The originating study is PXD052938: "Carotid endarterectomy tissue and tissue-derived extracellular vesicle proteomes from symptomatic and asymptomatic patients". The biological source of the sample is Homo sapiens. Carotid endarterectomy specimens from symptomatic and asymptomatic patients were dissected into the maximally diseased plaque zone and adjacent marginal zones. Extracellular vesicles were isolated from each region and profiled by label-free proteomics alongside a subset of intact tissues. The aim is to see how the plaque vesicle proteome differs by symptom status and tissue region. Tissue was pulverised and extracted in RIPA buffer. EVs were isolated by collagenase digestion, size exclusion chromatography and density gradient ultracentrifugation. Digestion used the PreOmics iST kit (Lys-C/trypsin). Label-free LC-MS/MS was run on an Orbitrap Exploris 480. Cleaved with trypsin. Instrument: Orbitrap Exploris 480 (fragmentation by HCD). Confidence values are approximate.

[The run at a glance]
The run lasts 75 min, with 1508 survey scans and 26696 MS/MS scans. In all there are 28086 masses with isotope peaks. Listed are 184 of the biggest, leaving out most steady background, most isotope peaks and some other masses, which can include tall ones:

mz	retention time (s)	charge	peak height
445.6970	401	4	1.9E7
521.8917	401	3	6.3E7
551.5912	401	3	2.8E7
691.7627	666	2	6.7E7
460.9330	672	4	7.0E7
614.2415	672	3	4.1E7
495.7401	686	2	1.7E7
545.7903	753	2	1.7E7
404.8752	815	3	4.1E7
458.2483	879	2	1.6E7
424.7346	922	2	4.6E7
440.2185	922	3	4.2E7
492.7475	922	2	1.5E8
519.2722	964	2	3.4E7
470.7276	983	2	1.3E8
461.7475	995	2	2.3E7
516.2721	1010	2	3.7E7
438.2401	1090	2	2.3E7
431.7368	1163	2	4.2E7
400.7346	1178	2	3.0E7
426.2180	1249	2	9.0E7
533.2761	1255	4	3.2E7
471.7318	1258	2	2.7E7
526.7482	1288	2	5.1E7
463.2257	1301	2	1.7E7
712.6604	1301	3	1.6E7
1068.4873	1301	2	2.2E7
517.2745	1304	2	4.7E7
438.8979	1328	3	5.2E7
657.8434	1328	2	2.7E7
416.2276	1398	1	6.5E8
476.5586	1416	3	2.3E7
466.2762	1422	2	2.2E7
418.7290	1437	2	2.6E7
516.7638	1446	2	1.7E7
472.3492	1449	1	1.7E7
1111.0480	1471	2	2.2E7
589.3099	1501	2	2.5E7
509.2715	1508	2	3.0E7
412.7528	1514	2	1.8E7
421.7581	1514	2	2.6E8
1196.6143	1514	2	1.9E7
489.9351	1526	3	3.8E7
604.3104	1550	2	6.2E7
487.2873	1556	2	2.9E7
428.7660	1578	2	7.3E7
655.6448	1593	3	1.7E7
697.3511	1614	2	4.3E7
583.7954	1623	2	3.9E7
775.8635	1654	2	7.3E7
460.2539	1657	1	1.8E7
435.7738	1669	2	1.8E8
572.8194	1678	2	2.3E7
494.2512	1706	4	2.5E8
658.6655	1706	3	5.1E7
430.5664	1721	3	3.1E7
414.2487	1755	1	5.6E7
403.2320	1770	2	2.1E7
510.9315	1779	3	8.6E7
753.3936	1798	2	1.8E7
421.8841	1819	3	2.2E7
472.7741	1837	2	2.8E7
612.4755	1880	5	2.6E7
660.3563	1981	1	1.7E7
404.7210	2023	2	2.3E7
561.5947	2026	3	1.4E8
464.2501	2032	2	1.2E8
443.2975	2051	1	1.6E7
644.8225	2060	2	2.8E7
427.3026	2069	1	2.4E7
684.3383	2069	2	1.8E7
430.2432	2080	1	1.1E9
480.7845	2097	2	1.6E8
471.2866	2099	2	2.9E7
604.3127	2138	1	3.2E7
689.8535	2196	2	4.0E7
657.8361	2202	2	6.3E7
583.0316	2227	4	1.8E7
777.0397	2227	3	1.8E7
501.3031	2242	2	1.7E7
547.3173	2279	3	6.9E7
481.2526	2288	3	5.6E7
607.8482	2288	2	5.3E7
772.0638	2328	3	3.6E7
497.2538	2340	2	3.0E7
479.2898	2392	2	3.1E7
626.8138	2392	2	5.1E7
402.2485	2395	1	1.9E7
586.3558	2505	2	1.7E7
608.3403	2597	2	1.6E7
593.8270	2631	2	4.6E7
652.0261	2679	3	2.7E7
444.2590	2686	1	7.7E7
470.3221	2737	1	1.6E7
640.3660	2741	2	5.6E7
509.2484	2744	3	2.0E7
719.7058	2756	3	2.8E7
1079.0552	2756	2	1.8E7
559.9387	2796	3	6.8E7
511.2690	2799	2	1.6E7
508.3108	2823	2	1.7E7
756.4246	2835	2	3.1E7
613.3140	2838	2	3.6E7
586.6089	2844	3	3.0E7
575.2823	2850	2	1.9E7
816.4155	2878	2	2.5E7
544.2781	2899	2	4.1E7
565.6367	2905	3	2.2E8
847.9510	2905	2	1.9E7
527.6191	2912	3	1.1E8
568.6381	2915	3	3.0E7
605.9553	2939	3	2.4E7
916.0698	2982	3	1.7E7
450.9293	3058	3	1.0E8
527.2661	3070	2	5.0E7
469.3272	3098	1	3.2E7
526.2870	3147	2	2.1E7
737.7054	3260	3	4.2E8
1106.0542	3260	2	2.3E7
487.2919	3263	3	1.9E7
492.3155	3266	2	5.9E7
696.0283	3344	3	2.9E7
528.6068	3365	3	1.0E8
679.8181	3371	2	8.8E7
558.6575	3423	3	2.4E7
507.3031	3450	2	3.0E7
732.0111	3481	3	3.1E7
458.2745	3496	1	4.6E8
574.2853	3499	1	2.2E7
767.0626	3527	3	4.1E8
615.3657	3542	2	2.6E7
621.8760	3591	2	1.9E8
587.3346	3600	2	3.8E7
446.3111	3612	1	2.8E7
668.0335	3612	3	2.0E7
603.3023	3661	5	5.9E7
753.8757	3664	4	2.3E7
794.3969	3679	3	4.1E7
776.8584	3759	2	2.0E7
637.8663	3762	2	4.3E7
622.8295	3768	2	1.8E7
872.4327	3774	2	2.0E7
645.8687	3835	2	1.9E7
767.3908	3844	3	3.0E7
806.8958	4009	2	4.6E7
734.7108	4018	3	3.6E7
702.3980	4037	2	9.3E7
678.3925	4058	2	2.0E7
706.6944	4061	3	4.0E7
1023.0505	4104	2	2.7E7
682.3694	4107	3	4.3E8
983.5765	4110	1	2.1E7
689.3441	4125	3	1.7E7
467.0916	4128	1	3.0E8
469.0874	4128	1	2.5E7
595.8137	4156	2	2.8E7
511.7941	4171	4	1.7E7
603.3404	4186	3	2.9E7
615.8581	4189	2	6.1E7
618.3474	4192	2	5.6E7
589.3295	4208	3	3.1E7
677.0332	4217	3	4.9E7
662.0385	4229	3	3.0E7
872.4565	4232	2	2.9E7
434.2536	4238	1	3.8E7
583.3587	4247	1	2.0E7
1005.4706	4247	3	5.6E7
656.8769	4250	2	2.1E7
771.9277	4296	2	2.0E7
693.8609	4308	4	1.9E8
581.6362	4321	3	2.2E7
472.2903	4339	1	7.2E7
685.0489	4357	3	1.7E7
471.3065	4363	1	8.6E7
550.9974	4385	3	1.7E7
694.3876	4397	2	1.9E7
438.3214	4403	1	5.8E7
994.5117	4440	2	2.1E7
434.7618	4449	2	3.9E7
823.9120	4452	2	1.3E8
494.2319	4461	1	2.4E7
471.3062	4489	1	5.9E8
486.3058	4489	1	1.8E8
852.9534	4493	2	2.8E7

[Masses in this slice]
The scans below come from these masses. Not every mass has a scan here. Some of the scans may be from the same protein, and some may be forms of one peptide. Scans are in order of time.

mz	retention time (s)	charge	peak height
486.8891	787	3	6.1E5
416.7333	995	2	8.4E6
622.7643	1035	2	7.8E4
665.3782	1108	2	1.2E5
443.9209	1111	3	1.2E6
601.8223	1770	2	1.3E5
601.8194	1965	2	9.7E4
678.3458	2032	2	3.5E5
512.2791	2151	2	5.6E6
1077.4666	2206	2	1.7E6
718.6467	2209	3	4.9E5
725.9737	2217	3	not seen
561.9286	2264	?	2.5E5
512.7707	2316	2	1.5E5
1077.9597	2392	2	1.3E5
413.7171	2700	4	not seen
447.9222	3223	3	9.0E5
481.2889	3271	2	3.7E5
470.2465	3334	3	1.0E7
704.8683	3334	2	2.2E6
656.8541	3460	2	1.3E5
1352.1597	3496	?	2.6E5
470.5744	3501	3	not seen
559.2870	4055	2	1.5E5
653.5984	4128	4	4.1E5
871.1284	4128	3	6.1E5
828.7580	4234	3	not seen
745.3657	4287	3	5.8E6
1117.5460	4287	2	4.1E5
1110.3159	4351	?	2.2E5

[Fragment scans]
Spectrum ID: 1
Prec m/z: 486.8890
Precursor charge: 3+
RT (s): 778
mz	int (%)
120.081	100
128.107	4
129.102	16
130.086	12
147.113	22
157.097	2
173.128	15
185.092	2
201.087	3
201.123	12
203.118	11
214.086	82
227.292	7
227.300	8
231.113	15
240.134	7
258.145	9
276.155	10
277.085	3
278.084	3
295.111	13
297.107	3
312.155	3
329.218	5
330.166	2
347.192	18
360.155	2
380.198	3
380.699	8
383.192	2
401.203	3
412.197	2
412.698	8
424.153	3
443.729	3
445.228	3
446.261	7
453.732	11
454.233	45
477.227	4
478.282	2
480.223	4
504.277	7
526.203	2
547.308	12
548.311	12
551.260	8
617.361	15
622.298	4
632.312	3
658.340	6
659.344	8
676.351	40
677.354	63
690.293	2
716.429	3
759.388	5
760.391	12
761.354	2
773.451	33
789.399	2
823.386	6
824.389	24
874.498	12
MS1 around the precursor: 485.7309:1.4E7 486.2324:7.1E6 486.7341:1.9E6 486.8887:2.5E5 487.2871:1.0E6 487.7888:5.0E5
Peptide call: TKN(deam)SEEFAAAM(ox)SR [low]
Assigned peaks: 120.081 Imm-F | 480.223 y4 | 551.260 y5 | 622.298 y6 | 690.293 b6

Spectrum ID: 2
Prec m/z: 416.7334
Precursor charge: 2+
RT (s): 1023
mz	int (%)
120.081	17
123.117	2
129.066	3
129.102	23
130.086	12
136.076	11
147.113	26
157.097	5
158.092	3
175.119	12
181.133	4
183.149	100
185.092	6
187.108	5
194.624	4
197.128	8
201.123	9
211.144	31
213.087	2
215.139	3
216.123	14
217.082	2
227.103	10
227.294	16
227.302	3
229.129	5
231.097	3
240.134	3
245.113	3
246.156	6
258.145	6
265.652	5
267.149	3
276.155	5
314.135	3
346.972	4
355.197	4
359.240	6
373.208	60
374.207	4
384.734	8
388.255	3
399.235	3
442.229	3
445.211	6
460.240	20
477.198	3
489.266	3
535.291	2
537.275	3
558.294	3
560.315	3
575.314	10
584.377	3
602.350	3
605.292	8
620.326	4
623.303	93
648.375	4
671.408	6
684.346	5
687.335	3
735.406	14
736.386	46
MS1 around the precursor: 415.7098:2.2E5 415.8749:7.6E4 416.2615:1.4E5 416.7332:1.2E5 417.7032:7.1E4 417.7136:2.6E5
Peptide call: PSLM(ox)IQK [high]
Assigned peaks: 129.102 y1-H2O | 130.086 y1-NH3 | 147.113 y1 | 157.097 a2 | 185.092 b2 | 258.145 y2-NH3 | 384.734 precursor-CH4SO++ | 388.255 y3 | 445.211 b4 | 535.291 y4 | 558.294 b5 | 584.377 y5-CH4SO | 648.375 y5 | 671.408 y6-CH4SO | 735.406 y6

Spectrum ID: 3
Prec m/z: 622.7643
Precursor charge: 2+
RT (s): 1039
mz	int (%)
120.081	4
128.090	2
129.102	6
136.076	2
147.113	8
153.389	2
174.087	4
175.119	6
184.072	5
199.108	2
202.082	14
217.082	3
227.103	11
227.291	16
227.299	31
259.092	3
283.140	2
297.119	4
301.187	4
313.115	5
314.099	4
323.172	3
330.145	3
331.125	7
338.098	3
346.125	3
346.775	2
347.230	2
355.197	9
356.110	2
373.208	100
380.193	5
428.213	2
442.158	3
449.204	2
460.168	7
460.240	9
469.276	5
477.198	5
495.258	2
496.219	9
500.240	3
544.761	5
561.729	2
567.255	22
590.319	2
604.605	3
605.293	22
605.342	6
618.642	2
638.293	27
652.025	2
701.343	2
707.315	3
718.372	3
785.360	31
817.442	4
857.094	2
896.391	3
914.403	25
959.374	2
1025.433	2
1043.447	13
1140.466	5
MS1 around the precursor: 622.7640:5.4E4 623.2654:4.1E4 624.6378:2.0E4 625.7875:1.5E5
Peptide call: NSEEFAAAM(diox)SR [high]
Assigned peaks: 120.081 Imm-F | 174.087 a2 | 175.119 y1 | 184.072 b2-H2O | 202.082 b2 | 313.115 b3-H2O | 314.099 b3-NH3 | 331.125 b3 | 346.125 internal SEE | 442.158 b4-H2O | 460.168 b4 | 477.198 internal EEFA | 496.219 y4 | 567.255 y5 | 638.293 y6 | 785.360 y7 | 896.391 y8-H2O | 914.403 y8 | 1025.433 y9-H2O | 1043.447 y9

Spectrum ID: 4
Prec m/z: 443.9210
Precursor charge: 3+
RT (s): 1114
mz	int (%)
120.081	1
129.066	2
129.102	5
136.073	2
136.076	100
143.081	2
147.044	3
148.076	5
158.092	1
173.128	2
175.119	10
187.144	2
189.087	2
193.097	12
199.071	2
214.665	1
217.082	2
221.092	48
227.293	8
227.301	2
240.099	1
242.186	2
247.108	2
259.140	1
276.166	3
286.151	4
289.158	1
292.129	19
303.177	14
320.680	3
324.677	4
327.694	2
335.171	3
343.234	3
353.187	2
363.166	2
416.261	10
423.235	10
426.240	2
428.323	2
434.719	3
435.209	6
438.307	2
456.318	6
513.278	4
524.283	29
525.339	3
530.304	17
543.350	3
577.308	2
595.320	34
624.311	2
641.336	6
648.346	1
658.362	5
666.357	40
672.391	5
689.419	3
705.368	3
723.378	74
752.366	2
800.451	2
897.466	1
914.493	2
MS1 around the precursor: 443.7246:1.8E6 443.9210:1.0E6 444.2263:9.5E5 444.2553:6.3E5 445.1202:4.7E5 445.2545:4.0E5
Peptide call: KLTISEQNIQR [very high]
Assigned peaks: 158.092 y1-NH3 | 175.119 y1 | 242.186 b2 | 286.151 y2-NH3 | 303.177 y2 | 327.694 b6-H2O++ | 343.234 b3 | 416.261 y3 | 428.323 a4 | 438.307 b4-H2O | 456.318 b4 | 513.278 y4-NH3 | 525.339 b5-H2O | 530.304 y4 | 543.350 b5 | 641.336 y5-NH3 | 658.362 y5 | 672.391 b6 | 800.451 b7 | 897.466 b8-NH3 | 914.493 b8
Probably co-isolated: YGAATFTR, charge 2, m/z 443.72; its peaks: 221.092 b2 | 276.166 y2 | 292.129 b3 | 363.166 b4 | 423.235 y3 | 524.283 y4 | 595.320 y5 | 666.357 y6 | 723.378 y7

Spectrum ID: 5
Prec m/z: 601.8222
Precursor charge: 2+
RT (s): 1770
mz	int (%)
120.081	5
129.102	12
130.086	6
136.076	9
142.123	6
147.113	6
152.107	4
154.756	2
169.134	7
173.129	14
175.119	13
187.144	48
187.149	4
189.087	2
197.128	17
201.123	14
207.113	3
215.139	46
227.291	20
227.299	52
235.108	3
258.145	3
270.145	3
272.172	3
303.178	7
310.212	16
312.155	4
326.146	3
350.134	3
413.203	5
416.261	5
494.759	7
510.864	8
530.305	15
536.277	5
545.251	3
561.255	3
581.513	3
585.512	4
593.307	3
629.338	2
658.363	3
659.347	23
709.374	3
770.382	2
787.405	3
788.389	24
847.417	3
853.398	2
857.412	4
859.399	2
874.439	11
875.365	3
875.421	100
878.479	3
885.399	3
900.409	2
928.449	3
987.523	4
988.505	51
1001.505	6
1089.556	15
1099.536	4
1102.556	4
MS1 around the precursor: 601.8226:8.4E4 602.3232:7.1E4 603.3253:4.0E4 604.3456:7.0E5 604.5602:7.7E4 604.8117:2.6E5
Relative to scan 4, the neutral mass is about 127.11 Da lighter. Shared peaks include scan 4's y1, y2, y3 and y4.
Peptide call: LTISEQ(deam)NIQR [very high]
Assigned peaks: 173.129 internal IS-CO | 175.119 y1 | 187.144 a2 | 197.128 b2-H2O | 201.123 internal IS | 215.139 b2 | 303.178 y2 | 310.212 b3-H2O | 416.261 y3 | 494.759 y8++ | 530.305 y4 | 536.277 y9-H2O++ | 593.307 precursor-NH3++ | 659.347 y5 | 770.382 y6-H2O | 788.389 y6 | 857.412 y7-H2O | 875.421 y7 | 988.505 y8 | 1089.556 y9

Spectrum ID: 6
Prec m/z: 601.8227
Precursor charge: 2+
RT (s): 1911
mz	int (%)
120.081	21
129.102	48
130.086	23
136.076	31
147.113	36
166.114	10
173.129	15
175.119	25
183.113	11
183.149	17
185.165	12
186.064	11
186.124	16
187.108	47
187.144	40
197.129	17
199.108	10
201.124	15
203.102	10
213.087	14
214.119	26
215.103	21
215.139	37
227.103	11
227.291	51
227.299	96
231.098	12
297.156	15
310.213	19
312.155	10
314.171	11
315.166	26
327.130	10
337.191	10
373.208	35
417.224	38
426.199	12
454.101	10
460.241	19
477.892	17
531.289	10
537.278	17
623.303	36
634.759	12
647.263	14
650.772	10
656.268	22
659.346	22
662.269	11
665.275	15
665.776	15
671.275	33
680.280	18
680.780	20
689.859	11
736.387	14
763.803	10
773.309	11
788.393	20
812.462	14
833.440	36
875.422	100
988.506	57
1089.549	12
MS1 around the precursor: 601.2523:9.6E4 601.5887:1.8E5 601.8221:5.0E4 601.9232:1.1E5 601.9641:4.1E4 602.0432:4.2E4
The same precursor as scan 5, but 2 min later. A modification may sit on another residue here, which would move the fragments between the two sites. The peaks in common include scan 5's b2, y1, y5, y6, y7, y8 and y9.
Peptide call: LTISEQN(deam)IQR [low] / LTISEQNIQ(deam)R [low]
These differ only in where the modification sits.
Assigned peaks, assuming the first: 175.119 y1 | 187.144 a2 | 197.129 b2-H2O | 215.139 b2 | 310.213 b3-H2O | 531.289 y4 | 659.346 y5 | 788.393 y6 | 875.422 y7 | 988.506 y8 | 1089.549 y9

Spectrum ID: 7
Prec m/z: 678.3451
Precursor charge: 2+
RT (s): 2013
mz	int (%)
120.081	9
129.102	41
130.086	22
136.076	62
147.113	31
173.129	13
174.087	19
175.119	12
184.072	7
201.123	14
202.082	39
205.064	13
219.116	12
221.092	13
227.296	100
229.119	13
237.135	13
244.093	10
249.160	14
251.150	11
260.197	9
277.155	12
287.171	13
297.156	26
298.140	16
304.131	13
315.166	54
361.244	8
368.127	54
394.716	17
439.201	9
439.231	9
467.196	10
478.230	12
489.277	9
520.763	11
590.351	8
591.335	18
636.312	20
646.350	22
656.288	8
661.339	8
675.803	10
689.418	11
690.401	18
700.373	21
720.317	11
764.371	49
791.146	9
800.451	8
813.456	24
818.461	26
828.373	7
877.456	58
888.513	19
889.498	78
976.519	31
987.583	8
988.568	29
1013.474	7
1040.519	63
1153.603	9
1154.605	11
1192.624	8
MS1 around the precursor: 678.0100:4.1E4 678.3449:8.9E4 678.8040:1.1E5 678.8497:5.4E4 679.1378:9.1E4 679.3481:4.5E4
Peptide call: YGM(ox)VAQVTQ(deam)TLK [low] / YGM(ox)VAQ(deam)VTQTLK [low]
These differ only in where the modification sits.
Assigned peaks, assuming the first: 129.102 y1-H2O | 130.086 y1-NH3 | 136.076 Imm-Y | 147.113 y1 | 221.092 b2 | 260.197 y2 | 304.131 b3-CH4SO | 361.244 y3 | 368.127 b3 | 439.201 a4 | 467.196 b4 | 591.335 y5 | 646.350 precursor-CH4SO++ | 690.401 y6 | 800.451 y7-H2O | 818.461 y7 | 889.498 y8 | 988.568 y9 | 1192.624 y11

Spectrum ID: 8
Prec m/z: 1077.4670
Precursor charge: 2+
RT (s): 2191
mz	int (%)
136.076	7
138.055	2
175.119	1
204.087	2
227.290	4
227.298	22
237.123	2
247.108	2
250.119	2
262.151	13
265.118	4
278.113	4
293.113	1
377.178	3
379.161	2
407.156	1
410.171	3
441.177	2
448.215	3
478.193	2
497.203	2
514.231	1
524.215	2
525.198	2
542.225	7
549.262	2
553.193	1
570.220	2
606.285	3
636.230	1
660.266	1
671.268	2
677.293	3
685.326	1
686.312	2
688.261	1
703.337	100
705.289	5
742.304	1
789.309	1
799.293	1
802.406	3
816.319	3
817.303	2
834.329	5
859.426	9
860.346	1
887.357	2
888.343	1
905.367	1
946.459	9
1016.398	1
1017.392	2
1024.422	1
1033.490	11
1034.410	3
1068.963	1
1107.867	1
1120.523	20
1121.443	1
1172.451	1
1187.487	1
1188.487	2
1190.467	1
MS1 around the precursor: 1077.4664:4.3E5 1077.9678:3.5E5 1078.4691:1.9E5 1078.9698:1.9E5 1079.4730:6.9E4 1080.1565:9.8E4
Peptide call: YTYNYEAESSSGVPGTADSR [very high]
Assigned peaks: 136.076 Imm-Y | 175.119 y1 | 237.123 a2 | 247.108 b2-H2O | 250.119 internal YN-CO | 262.151 y2 | 265.118 b2 | 278.113 internal YN | 293.113 internal YE | 377.178 y3 | 379.161 internal TYN | 407.156 internal NYE | 410.171 b3-H2O | 441.177 internal YNY | 448.215 y4 | 478.193 internal NYEA | 514.231 a4 | 524.215 b4-H2O | 525.198 b4-NH3 | 542.225 b4 | 549.262 y5 | 570.220 internal YNYE | 606.285 y6 | 677.293 a5 | 685.326 y7-H2O | 686.312 y7-NH3 | 688.261 b5-NH3 | 703.337 y7 | 705.289 b5 | 802.406 y8 | 816.319 b6-H2O | 817.303 b6-NH3 | 834.329 b6 | 859.426 y9 | 887.357 b7-H2O | 888.343 b7-NH3 | 905.367 b7 | 946.459 y10 | 1016.398 b8-H2O | 1017.392 b8-NH3 | 1033.490 y11 | 1034.410 b8 | 1068.963 precursor-NH3++ | 1120.523 y12 | 1121.443 b9 | 1190.467 b10-H2O

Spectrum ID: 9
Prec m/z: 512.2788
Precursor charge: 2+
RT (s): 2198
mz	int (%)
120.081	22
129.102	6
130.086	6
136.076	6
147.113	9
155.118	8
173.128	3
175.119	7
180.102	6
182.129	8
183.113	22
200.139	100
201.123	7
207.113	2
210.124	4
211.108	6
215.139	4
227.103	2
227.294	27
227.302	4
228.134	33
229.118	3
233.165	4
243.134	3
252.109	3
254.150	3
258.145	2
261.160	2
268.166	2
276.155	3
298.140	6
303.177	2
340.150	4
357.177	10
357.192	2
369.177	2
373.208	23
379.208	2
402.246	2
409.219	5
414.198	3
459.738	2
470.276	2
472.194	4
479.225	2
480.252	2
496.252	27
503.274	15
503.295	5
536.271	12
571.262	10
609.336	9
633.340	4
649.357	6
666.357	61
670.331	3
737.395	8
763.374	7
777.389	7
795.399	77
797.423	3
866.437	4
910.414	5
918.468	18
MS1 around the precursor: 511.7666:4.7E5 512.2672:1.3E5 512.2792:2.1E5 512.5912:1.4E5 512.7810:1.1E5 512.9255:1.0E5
Peptide call: QVFLYPEK [very high]
Assigned peaks: 120.081 Imm-F | 129.102 y1-H2O | 130.086 y1-NH3 | 136.076 Imm-Y | 147.113 y1 | 200.139 a2 | 210.124 b2-H2O | 211.108 b2-NH3 | 228.134 b2 | 258.145 y2-H2O | 276.155 y2 | 357.192 b3-H2O | 373.208 y3 | 470.276 b4-H2O | 503.274 precursor-H2O++ | 536.271 y4 | 633.340 b5-H2O | 649.357 y5
Probably co-isolated: HNYGVVESFTVQR, charge 3, m/z 512.59; its peaks: 175.119 y1 | 252.109 b2 | 303.177 y2 | 402.246 y3 | 472.194 b4 | 503.295 y4 | 571.262 b5 | 670.331 b6 | 737.395 y6 | 866.437 y7

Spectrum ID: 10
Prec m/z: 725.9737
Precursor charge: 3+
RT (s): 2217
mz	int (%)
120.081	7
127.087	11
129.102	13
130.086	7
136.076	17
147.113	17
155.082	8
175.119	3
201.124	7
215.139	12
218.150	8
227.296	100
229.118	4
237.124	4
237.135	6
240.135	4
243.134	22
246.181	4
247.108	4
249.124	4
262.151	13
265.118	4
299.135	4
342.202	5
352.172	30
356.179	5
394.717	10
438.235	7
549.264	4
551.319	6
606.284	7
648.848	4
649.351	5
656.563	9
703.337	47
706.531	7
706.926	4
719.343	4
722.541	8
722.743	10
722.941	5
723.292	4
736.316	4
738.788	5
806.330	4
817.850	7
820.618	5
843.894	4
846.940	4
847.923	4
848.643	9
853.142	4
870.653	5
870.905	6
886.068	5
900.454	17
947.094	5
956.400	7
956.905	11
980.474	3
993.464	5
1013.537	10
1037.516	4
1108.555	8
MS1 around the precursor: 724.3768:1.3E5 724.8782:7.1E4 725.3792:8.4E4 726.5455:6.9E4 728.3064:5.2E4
Peptide call: YTYNYEAESSSGVPGTADSR and a sodium ion in place of a proton (+21.982 Da), position not fixed by the fragments [low]
Assigned peaks: 136.076 Imm-Y | 175.119 y1 | 237.124 a2 | 247.108 b2-H2O | 262.151 y2 | 265.118 b2 | 352.172 y7++ | 549.264 y5 | 606.284 y6 | 703.337 y7 | 736.316 y15++ | 817.850 y16++ | 956.400 y18++ | 956.905 y18++ isotope

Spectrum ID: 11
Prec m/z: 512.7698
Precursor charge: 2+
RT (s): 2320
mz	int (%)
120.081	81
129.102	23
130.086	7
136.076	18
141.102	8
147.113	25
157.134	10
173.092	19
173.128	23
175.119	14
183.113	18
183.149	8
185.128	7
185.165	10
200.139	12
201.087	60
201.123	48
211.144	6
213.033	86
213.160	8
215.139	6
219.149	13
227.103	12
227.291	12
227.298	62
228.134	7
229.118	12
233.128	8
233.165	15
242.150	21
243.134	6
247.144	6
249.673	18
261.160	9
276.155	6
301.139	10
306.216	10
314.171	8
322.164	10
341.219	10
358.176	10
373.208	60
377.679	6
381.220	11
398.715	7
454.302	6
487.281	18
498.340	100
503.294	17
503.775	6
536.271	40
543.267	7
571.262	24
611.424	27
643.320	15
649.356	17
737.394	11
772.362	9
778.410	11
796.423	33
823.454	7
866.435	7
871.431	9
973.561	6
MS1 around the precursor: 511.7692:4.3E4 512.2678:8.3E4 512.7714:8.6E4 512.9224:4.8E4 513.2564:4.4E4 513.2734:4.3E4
Against scan 9, the neutral mass is about 0.98 Da heavier. Shared peaks include scan 9's y1, y2, y3, y4 and y5. Shifted by that mass: that scan's b2 to 229.118.
Peptide call: Q(deam)VFLYPEK [very high]
Assigned peaks: 120.081 Imm-F | 129.102 y1-H2O | 130.086 y1-NH3 | 136.076 Imm-Y | 147.113 y1 | 201.123 a2 | 229.118 b2 | 276.155 y2 | 358.176 b3-H2O | 373.208 y3 | 398.715 y6++ | 536.271 y4 | 649.356 y5 | 778.410 y6-H2O | 796.423 y6

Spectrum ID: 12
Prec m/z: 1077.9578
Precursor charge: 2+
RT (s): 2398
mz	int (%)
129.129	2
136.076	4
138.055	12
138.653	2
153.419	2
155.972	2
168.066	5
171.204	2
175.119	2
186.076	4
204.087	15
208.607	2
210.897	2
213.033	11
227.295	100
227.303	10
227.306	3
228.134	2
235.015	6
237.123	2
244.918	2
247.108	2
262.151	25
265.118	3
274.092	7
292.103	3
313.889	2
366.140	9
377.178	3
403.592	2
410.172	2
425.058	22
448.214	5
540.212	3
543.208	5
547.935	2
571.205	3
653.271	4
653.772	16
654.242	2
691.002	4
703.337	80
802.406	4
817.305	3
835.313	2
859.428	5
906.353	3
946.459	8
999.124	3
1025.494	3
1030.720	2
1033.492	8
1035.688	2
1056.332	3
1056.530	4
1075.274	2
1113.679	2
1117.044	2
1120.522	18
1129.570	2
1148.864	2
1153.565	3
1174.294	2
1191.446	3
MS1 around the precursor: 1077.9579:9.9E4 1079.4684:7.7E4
Compared with scan 8, the neutral mass is about 0.98 Da heavier. Recurring here: scan 8's y3, y4, y7, y8, y9, y10, y11 and y12. Moved by the same mass: that scan's b4 to 543.208, b6 to 835.313, b7 to 906.353.
Peptide call: YTYN(deam)YEAESSSGVPGTADSR [very high]
Assigned peaks: 136.076 Imm-Y | 175.119 y1 | 237.123 a2 | 247.108 b2-H2O | 262.151 y2 | 265.118 b2 | 377.178 y3 | 410.172 b3-H2O | 448.214 y4 | 543.208 b4 | 571.205 internal YN(deam)YE | 703.337 y7 | 802.406 y8 | 817.305 b6-H2O | 835.313 b6 | 859.428 y9 | 906.353 b7 | 946.459 y10 | 1033.492 y11 | 1120.522 y12 | 1191.446 b10-H2O

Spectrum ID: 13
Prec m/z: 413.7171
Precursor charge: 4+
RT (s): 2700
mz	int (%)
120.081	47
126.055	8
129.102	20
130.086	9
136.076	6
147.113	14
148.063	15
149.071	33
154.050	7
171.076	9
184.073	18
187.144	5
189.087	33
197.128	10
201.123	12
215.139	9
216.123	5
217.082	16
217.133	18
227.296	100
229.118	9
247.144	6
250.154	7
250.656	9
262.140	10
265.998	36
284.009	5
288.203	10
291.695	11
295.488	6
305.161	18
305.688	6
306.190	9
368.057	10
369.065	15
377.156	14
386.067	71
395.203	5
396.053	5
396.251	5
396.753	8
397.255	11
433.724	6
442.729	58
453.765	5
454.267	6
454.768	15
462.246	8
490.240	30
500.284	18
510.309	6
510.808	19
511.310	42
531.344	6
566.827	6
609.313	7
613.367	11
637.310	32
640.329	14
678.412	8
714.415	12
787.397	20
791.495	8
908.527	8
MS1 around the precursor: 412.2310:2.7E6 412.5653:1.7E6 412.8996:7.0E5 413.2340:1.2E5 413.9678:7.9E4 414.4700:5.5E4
Peptide call: EQHLFLPFSYKN(deam)K [high]
Assigned peaks: 120.081 Imm-F | 129.102 y1-H2O | 130.086 y1-NH3 | 136.076 Imm-Y | 147.113 y1 | 262.140 y2 | 295.488 y7+++ | 377.156 b3-H2O | 433.724 y7-H2O++ | 442.729 y7++ | 490.240 b4-H2O | 637.310 b5-H2O | 640.329 y5 | 787.397 y6

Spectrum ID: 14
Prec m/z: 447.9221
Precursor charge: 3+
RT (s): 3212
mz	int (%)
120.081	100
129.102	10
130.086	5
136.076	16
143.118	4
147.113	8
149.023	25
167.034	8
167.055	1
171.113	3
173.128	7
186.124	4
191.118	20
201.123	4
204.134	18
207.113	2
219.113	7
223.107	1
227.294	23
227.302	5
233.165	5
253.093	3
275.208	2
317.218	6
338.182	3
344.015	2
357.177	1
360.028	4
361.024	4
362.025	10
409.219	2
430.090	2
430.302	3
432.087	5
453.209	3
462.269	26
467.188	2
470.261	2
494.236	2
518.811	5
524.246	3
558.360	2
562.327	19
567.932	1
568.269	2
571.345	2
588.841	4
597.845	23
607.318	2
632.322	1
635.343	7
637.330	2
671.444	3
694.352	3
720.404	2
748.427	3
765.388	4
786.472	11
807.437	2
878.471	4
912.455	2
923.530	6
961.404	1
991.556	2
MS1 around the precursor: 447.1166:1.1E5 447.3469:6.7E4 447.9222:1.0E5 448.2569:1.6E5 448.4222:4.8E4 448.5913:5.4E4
Peptide call: FASLHDLQLLGK [very high]
Assigned peaks: 120.081 Imm-F | 129.102 y1-H2O | 130.086 y1-NH3 | 143.118 internal LG-CO | 147.113 y1 | 171.113 internal LG | 173.128 internal SL-CO | 186.124 y2-H2O | 191.118 a2 | 201.123 internal SL | 204.134 y2 | 219.113 b2 | 253.093 internal HD | 317.218 y3 | 338.182 internal SLH | 357.177 internal DLQ | 409.219 internal ASLH | 430.302 y4 | 453.209 internal SLHD | 462.269 y8++ | 470.261 internal DLQL | 494.236 internal HDLQ | 518.811 y9++ | 558.360 y5 | 562.327 y10++ | 588.841 y11-H2O++ | 597.845 y11++ | 671.444 y6 | 786.472 y7 | 912.455 b8 | 923.530 y8

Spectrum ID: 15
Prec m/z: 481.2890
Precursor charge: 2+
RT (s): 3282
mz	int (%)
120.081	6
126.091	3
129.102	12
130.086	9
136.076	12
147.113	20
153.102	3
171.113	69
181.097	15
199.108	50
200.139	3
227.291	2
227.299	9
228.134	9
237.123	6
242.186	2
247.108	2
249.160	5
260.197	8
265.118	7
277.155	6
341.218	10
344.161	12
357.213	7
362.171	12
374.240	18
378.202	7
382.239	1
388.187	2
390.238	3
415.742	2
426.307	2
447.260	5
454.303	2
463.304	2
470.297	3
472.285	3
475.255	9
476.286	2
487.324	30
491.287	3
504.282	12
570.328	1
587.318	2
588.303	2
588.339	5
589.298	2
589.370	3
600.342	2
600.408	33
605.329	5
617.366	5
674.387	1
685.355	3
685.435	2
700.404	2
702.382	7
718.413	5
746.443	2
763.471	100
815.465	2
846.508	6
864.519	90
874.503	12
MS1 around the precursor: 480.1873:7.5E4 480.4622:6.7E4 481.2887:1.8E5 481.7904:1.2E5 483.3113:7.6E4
Peptide call: PTYILNIK [very high]
Assigned peaks: 129.102 y1-H2O | 130.086 y1-NH3 | 136.076 Imm-Y | 147.113 y1 | 171.113 a2 | 181.097 b2-H2O | 199.108 b2 | 200.139 internal LN-CO | 228.134 internal LN | 237.123 internal TY-CO | 242.186 y2-H2O | 247.108 internal TY-H2O | 249.160 internal YI-CO | 260.197 y2 | 265.118 internal TY | 277.155 internal YI | 341.218 internal ILN | 344.161 b3-H2O | 357.213 y3-NH3 | 362.171 b3 | 374.240 y3 | 378.202 internal TYI | 382.239 y6++ | 390.238 internal YIL | 447.260 a4 | 454.303 internal ILNI | 470.297 y4-NH3 | 472.285 precursor-H2O++ | 475.255 b4 | 487.324 y4 | 491.287 internal TYIL | 504.282 internal YILN | 570.328 b5-H2O | 588.339 b5 | 600.408 y5 | 674.387 a6 | 685.355 b6-NH3 | 702.382 b6 | 746.443 y6-NH3 | 763.471 y6 | 815.465 b7 | 846.508 y7-H2O | 864.519 y7

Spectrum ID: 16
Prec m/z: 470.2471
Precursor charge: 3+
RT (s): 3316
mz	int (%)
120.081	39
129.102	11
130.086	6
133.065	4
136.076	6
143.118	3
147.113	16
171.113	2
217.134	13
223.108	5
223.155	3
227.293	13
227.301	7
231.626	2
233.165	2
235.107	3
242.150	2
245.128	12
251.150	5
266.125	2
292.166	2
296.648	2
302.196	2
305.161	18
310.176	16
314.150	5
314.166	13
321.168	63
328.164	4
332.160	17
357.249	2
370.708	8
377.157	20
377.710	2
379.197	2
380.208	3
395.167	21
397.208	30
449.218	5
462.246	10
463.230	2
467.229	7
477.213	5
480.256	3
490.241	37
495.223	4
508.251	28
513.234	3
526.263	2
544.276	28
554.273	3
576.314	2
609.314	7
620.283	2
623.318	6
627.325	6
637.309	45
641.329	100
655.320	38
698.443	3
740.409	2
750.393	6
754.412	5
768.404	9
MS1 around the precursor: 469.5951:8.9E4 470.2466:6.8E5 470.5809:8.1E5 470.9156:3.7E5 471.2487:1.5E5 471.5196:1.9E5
Compared with scan 13, this peptide measures about 243.12 Da lighter. Recurring here: scan 13's y1. Shifted by that mass, divided by the ion's charge: that scan's y5 to 397.208 (y3 here), y6 to 544.276 (y4 here), y7++ to 321.168 (y5++ here).
Peptide call: EQHLFLPFSYK [very high]
Assigned peaks: 120.081 Imm-F | 129.102 y1-H2O | 130.086 y1-NH3 | 136.076 Imm-Y | 147.113 y1 | 217.134 internal PF-CO | 223.155 internal HL-CO | 235.107 internal FS | 245.128 internal PF | 251.150 internal HL | 266.125 internal QH | 292.166 y2-H2O | 310.176 y2 | 314.150 internal PFS-H2O | 321.168 y5++ | 328.164 b5++ | 332.160 internal PFS | 377.157 b3-H2O | 377.710 y6++ | 379.197 y3-H2O | 395.167 b3 | 397.208 y3 | 480.256 a4 | 490.241 b4-H2O | 495.223 internal PFSY | 508.251 b4 | 526.263 y4-H2O | 544.276 y4 | 576.314 y9++ | 623.318 y5-H2O | 627.325 a5 | 637.309 b5-H2O | 641.329 y5 | 655.320 b5 | 740.409 a6 | 750.393 b6-H2O | 754.412 y6 | 768.404 b6

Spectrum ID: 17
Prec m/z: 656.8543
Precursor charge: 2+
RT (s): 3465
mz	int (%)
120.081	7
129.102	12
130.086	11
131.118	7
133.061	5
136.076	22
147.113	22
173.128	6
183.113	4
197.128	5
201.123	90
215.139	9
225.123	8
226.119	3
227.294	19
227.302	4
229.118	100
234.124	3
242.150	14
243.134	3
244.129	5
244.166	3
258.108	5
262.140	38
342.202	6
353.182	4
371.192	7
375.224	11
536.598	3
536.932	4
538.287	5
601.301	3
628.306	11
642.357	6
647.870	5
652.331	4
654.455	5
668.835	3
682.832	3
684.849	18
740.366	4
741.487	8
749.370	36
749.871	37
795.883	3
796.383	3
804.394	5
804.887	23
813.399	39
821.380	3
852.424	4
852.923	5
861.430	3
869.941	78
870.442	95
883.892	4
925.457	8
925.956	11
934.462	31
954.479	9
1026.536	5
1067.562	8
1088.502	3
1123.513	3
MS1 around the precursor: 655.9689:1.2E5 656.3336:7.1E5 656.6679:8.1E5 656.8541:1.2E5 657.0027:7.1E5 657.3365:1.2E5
Peptide call: none found

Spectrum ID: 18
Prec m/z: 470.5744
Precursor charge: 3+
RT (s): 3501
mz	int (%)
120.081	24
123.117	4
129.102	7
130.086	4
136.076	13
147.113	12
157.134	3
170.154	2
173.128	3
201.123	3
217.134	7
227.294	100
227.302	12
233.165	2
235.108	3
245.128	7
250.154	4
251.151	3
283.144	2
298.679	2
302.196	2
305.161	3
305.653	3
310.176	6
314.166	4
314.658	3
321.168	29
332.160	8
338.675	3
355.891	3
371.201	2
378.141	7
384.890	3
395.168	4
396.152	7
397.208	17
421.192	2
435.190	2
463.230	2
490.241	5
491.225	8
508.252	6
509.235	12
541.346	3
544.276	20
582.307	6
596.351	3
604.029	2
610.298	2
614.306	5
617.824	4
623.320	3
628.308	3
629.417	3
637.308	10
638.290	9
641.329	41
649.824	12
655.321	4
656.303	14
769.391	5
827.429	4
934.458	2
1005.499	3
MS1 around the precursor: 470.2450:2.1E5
Relative to scan 16, this peptide measures about 0.98 Da heavier. Shared peaks include scan 16's y1, y2, y3, y4, y5 and y5++. Moved by the same mass: scan 16's b3 to 396.152, b4 to 509.235, b5 to 656.303, b6 to 769.391.
Peptide call: EQ(deam)HLFLPFSYK [high]
Assigned peaks: 120.081 Imm-F | 129.102 y1-H2O | 130.086 y1-NH3 | 136.076 Imm-Y | 147.113 y1 | 217.134 internal PF-CO | 235.108 internal FS | 245.128 internal PF | 251.151 internal HL | 310.176 y2 | 321.168 y5++ | 332.160 internal PFS | 378.141 b3-H2O | 396.152 b3 | 397.208 y3 | 491.225 b4-H2O | 509.235 b4 | 544.276 y4 | 623.320 y5-H2O | 628.308 a5 | 638.290 b5-H2O | 641.329 y5 | 656.303 b5 | 769.391 b6

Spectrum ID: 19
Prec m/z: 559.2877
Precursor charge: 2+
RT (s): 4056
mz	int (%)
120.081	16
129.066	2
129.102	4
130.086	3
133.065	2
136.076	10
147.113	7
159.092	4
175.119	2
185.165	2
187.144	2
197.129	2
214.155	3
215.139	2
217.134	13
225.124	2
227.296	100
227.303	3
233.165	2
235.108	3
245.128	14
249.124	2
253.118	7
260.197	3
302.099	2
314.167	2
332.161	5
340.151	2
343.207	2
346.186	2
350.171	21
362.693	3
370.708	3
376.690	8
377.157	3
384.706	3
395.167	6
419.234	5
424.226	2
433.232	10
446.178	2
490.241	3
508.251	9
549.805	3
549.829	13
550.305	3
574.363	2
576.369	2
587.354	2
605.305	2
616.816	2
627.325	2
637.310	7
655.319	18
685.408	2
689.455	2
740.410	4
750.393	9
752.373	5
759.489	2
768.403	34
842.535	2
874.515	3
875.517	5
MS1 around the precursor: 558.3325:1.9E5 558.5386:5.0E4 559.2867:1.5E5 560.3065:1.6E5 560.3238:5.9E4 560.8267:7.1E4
Against scan 16, the neutral mass is about 291.16 Da lighter. Recurring here: that scan's b3, b4, b5 and b6. Shifted by that mass: scan 16's y4 to 253.118 (y2 here), y5 to 350.171 (y3 here).
Peptide call: EQHLFLPFS [very high]
Assigned peaks: 120.081 Imm-F | 235.108 y2-H2O | 253.118 y2 | 332.161 y3-H2O | 350.171 y3 | 377.157 b3-H2O | 384.706 b6++ | 395.167 b3 | 424.226 b7-H2O++ | 433.232 b7++ | 490.241 b4-H2O | 508.251 b4 | 627.325 a5 | 637.310 b5-H2O | 655.319 b5 | 740.410 a6 | 750.393 b6-H2O | 768.403 b6

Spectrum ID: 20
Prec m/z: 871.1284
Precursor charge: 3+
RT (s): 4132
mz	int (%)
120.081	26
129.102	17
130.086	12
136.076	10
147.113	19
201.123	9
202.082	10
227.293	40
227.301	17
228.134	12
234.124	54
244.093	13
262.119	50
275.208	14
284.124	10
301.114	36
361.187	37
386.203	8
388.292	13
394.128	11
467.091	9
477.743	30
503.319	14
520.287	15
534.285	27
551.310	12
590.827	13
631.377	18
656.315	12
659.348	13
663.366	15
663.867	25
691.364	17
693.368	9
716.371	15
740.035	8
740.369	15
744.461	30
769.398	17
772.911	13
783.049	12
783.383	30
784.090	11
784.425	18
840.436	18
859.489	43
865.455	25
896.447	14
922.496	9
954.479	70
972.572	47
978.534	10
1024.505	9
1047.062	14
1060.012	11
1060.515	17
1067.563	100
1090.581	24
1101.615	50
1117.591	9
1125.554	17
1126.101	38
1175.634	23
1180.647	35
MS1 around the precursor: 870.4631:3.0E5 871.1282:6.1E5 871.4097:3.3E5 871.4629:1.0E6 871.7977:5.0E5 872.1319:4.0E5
Peptide call: NFVASHIANILNSEELDIQDLKK [very high]
Assigned peaks: 120.081 Imm-F | 129.102 y1-H2O | 130.086 y1-NH3 | 147.113 y1 | 202.082 internal NS | 228.134 internal NI | 234.124 a2 | 244.093 internal QD | 262.119 b2 | 275.208 y2 | 361.187 b3 | 388.292 y3 | 477.743 b9++ | 503.319 y4 | 534.285 b10++ | 551.310 y9++ | 590.827 b11++ | 631.377 y5 | 656.315 b6 | 659.348 y11++ | 691.364 b13++ | 716.371 y12++ | 744.461 y6 | 769.398 b7 | 772.911 y13++ | 784.090 y21+++ | 784.425 y21+++ isotope | 840.436 b8 | 859.489 y7 | 865.455 precursor-NH3+++ | 954.479 b9 | 972.572 y8 | 978.534 y17++ | 1047.062 y18++ | 1067.563 b10 | 1090.581 y19++ | 1101.615 y9 | 1117.591 y20-NH3++ | 1126.101 y20++ | 1175.634 y21++ | 1180.647 b11

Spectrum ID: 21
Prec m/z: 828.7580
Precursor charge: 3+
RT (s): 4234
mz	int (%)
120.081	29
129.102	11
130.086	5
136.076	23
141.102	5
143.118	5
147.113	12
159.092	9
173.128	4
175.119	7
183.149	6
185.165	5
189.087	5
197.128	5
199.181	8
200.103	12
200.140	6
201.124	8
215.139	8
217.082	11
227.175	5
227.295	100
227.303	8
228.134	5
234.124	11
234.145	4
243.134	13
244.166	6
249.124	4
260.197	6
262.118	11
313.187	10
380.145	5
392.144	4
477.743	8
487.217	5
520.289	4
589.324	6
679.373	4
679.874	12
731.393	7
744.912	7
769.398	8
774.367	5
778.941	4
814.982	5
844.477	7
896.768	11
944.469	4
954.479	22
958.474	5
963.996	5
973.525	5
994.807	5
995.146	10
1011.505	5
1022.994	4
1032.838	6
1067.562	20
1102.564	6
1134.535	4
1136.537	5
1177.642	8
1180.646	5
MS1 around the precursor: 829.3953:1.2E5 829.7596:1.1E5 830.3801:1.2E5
Against scan 20, this peptide measures about 127.11 Da lighter. Recurring here: scan 20's b2, b7, b9, b9++, b10, b11 and y1.
Peptide call: NFVASHIANILN(deam)SEELDIQDLK [high]
Assigned peaks: 120.081 Imm-F | 129.102 y1-H2O | 130.086 y1-NH3 | 147.113 y1 | 234.124 a2 | 260.197 y2 | 262.118 b2 | 477.743 b9++ | 731.393 y6 | 769.398 b7 | 844.477 y7 | 954.479 b9 | 973.525 y8 | 1067.562 b10 | 1102.564 y9 | 1180.646 b11

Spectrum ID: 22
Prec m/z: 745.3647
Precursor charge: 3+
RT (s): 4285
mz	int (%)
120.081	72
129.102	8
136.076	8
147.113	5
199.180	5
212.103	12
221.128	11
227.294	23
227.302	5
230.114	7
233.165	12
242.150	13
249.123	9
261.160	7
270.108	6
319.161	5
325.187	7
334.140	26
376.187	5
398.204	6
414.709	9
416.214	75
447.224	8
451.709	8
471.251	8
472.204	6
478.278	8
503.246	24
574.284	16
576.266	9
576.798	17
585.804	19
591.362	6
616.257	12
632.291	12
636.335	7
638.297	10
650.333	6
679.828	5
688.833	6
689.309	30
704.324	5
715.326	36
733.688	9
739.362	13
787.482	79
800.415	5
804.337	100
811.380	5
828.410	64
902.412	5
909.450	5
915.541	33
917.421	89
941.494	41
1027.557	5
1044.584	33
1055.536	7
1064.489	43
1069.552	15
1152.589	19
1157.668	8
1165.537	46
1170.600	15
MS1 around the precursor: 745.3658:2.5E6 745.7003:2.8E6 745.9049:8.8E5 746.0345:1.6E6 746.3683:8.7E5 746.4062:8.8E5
Peptide call: DKDQEVLLQTFLDDASPGDK [very high]
Assigned peaks: 120.081 Imm-F | 129.102 y1-H2O | 147.113 y1 | 212.103 internal QT-H2O | 221.128 internal TF-CO | 230.114 internal QT | 233.165 internal FL-CO | 242.150 internal LQ | 249.123 internal TF | 261.160 internal FL | 270.108 internal PGD | 319.161 y3 | 376.187 internal FLD | 398.204 y4-H2O | 414.709 b7++ | 416.214 y4 | 471.251 b8++ | 472.204 internal DQEV | 503.246 y5 | 574.284 y6 | 576.798 b10-H2O++ | 585.804 b10++ | 616.257 b5 | 638.297 y12-H2O++ | 650.333 b11-H2O++ | 689.309 y7 | 715.326 b6 | 739.362 precursor-H2O+++ | 800.415 a7 | 804.337 y8 | 811.380 b7-NH3 | 828.410 b7 | 917.421 y9 | 941.494 b8 | 1064.489 y10 | 1069.552 b9 | 1152.589 b10-H2O | 1165.537 y11 | 1170.600 b10
Probably co-isolated: ADFLEQPVLGFVR, charge 2, m/z 745.90; its peaks: 334.140 b3 | 447.224 b4 | 478.278 y4 | 576.266 b5 | 591.362 y5 | 704.324 b6 | 787.482 y7 | 915.541 y8 | 1044.584 y9 | 1157.668 y10

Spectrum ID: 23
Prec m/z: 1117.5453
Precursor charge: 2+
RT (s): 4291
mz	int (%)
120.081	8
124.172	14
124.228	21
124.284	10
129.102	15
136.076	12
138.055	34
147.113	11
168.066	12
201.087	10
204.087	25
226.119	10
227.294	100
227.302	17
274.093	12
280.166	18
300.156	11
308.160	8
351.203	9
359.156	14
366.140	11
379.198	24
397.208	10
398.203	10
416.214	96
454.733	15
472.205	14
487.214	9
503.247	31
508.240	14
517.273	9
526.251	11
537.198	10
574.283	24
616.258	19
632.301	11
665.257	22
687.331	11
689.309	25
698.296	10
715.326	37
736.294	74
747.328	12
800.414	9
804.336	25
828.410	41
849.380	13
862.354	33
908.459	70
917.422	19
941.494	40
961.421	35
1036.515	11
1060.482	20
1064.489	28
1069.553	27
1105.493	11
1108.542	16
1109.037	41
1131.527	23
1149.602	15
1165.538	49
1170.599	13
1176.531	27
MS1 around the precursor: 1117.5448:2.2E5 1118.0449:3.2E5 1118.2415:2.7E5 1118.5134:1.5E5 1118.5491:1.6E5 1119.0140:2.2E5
The same neutral mass as scan 22, in a different charge state and at about the same time. The peaks in common include scan 22's y4, y5, y6, y7, y8, y9, y10 and y11.
Peptide call: DKDQEVLLQTFLDDASPGDK [very high]
Assigned peaks: 120.081 Imm-F | 129.102 y1-H2O | 147.113 y1 | 226.119 b2-H2O | 359.156 b3 | 398.203 y4-H2O | 416.214 y4 | 472.205 internal DQEV | 487.214 b4 | 503.247 y5 | 574.283 y6 | 616.258 b5 | 687.331 a6 | 689.309 y7 | 698.296 b6-NH3 | 715.326 b6 | 800.414 a7 | 804.336 y8 | 828.410 b7 | 917.422 y9 | 941.494 b8 | 1064.489 y10 | 1069.553 b9 | 1108.542 precursor-H2O++ | 1109.037 precursor-NH3++ | 1165.538 y11 | 1170.599 b10

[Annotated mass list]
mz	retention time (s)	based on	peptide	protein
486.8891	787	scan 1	TKN(deam)SEEFAAAM(ox)SR (only a guess)	APOB, if the peptide is right
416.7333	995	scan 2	PSLM(ox)IQK	APOB
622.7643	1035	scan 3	NSEEFAAAM(diox)SR	APOB
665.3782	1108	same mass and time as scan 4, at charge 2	KLTISEQNIQR	APOB
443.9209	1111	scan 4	KLTISEQNIQR	APOB
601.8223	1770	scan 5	LTISEQ(deam)NIQR	APOB
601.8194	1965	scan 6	LTISEQN(deam)IQR (site uncertain)	APOB
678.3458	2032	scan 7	YGM(ox)VAQVTQ(deam)TLK (site uncertain)	APOB
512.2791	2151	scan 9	QVFLYPEK	APOB
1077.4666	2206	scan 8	YTYNYEAESSSGVPGTADSR	APOB
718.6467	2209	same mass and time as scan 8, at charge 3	YTYNYEAESSSGVPGTADSR	APOB
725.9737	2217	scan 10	YTYNYEAESSSGVPGTADSR, carrying a sodium ion in place of a proton (+21.982 Da) at an undetermined site (only a guess)	APOB, if the peptide is right
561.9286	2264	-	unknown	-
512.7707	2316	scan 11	Q(deam)VFLYPEK	APOB
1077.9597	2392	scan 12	YTYN(deam)YEAESSSGVPGTADSR	APOB
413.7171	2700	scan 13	EQHLFLPFSYKN(deam)K	APOB
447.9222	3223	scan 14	FASLHDLQLLGK	APOB
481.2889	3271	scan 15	PTYILNIK	APOB
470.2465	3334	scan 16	EQHLFLPFSYK	APOB
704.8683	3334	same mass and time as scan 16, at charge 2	EQHLFLPFSYK	APOB
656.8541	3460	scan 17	unknown	-
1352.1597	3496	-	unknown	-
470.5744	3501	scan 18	EQ(deam)HLFLPFSYK	APOB
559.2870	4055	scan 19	EQHLFLPFS	APOB
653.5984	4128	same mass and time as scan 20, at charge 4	NFVASHIANILNSEELDIQDLKK	APOB
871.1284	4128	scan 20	NFVASHIANILNSEELDIQDLKK	APOB
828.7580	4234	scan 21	NFVASHIANILN(deam)SEELDIQDLK	APOB
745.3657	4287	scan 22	DKDQEVLLQTFLDDASPGDK	APOB
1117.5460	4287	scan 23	DKDQEVLLQTFLDDASPGDK	APOB
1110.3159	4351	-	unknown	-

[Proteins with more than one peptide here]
- Scans 2, 3, 4, 5, 6, 7, 8, 9, 11, 12, 13, 14, 15, 16, 18, 19, 20, 21, 22 and 23: 15 peptides of Apolipoprotein B-100 (APOB, P04114). These scans cover residues 52-71, 118-128, 140-147, 150-157, 263-287, 334-344, 519-525, 538-557, 591-613 and 786-797 of its 4563 residues. Scans 1 and 10 may belong here too.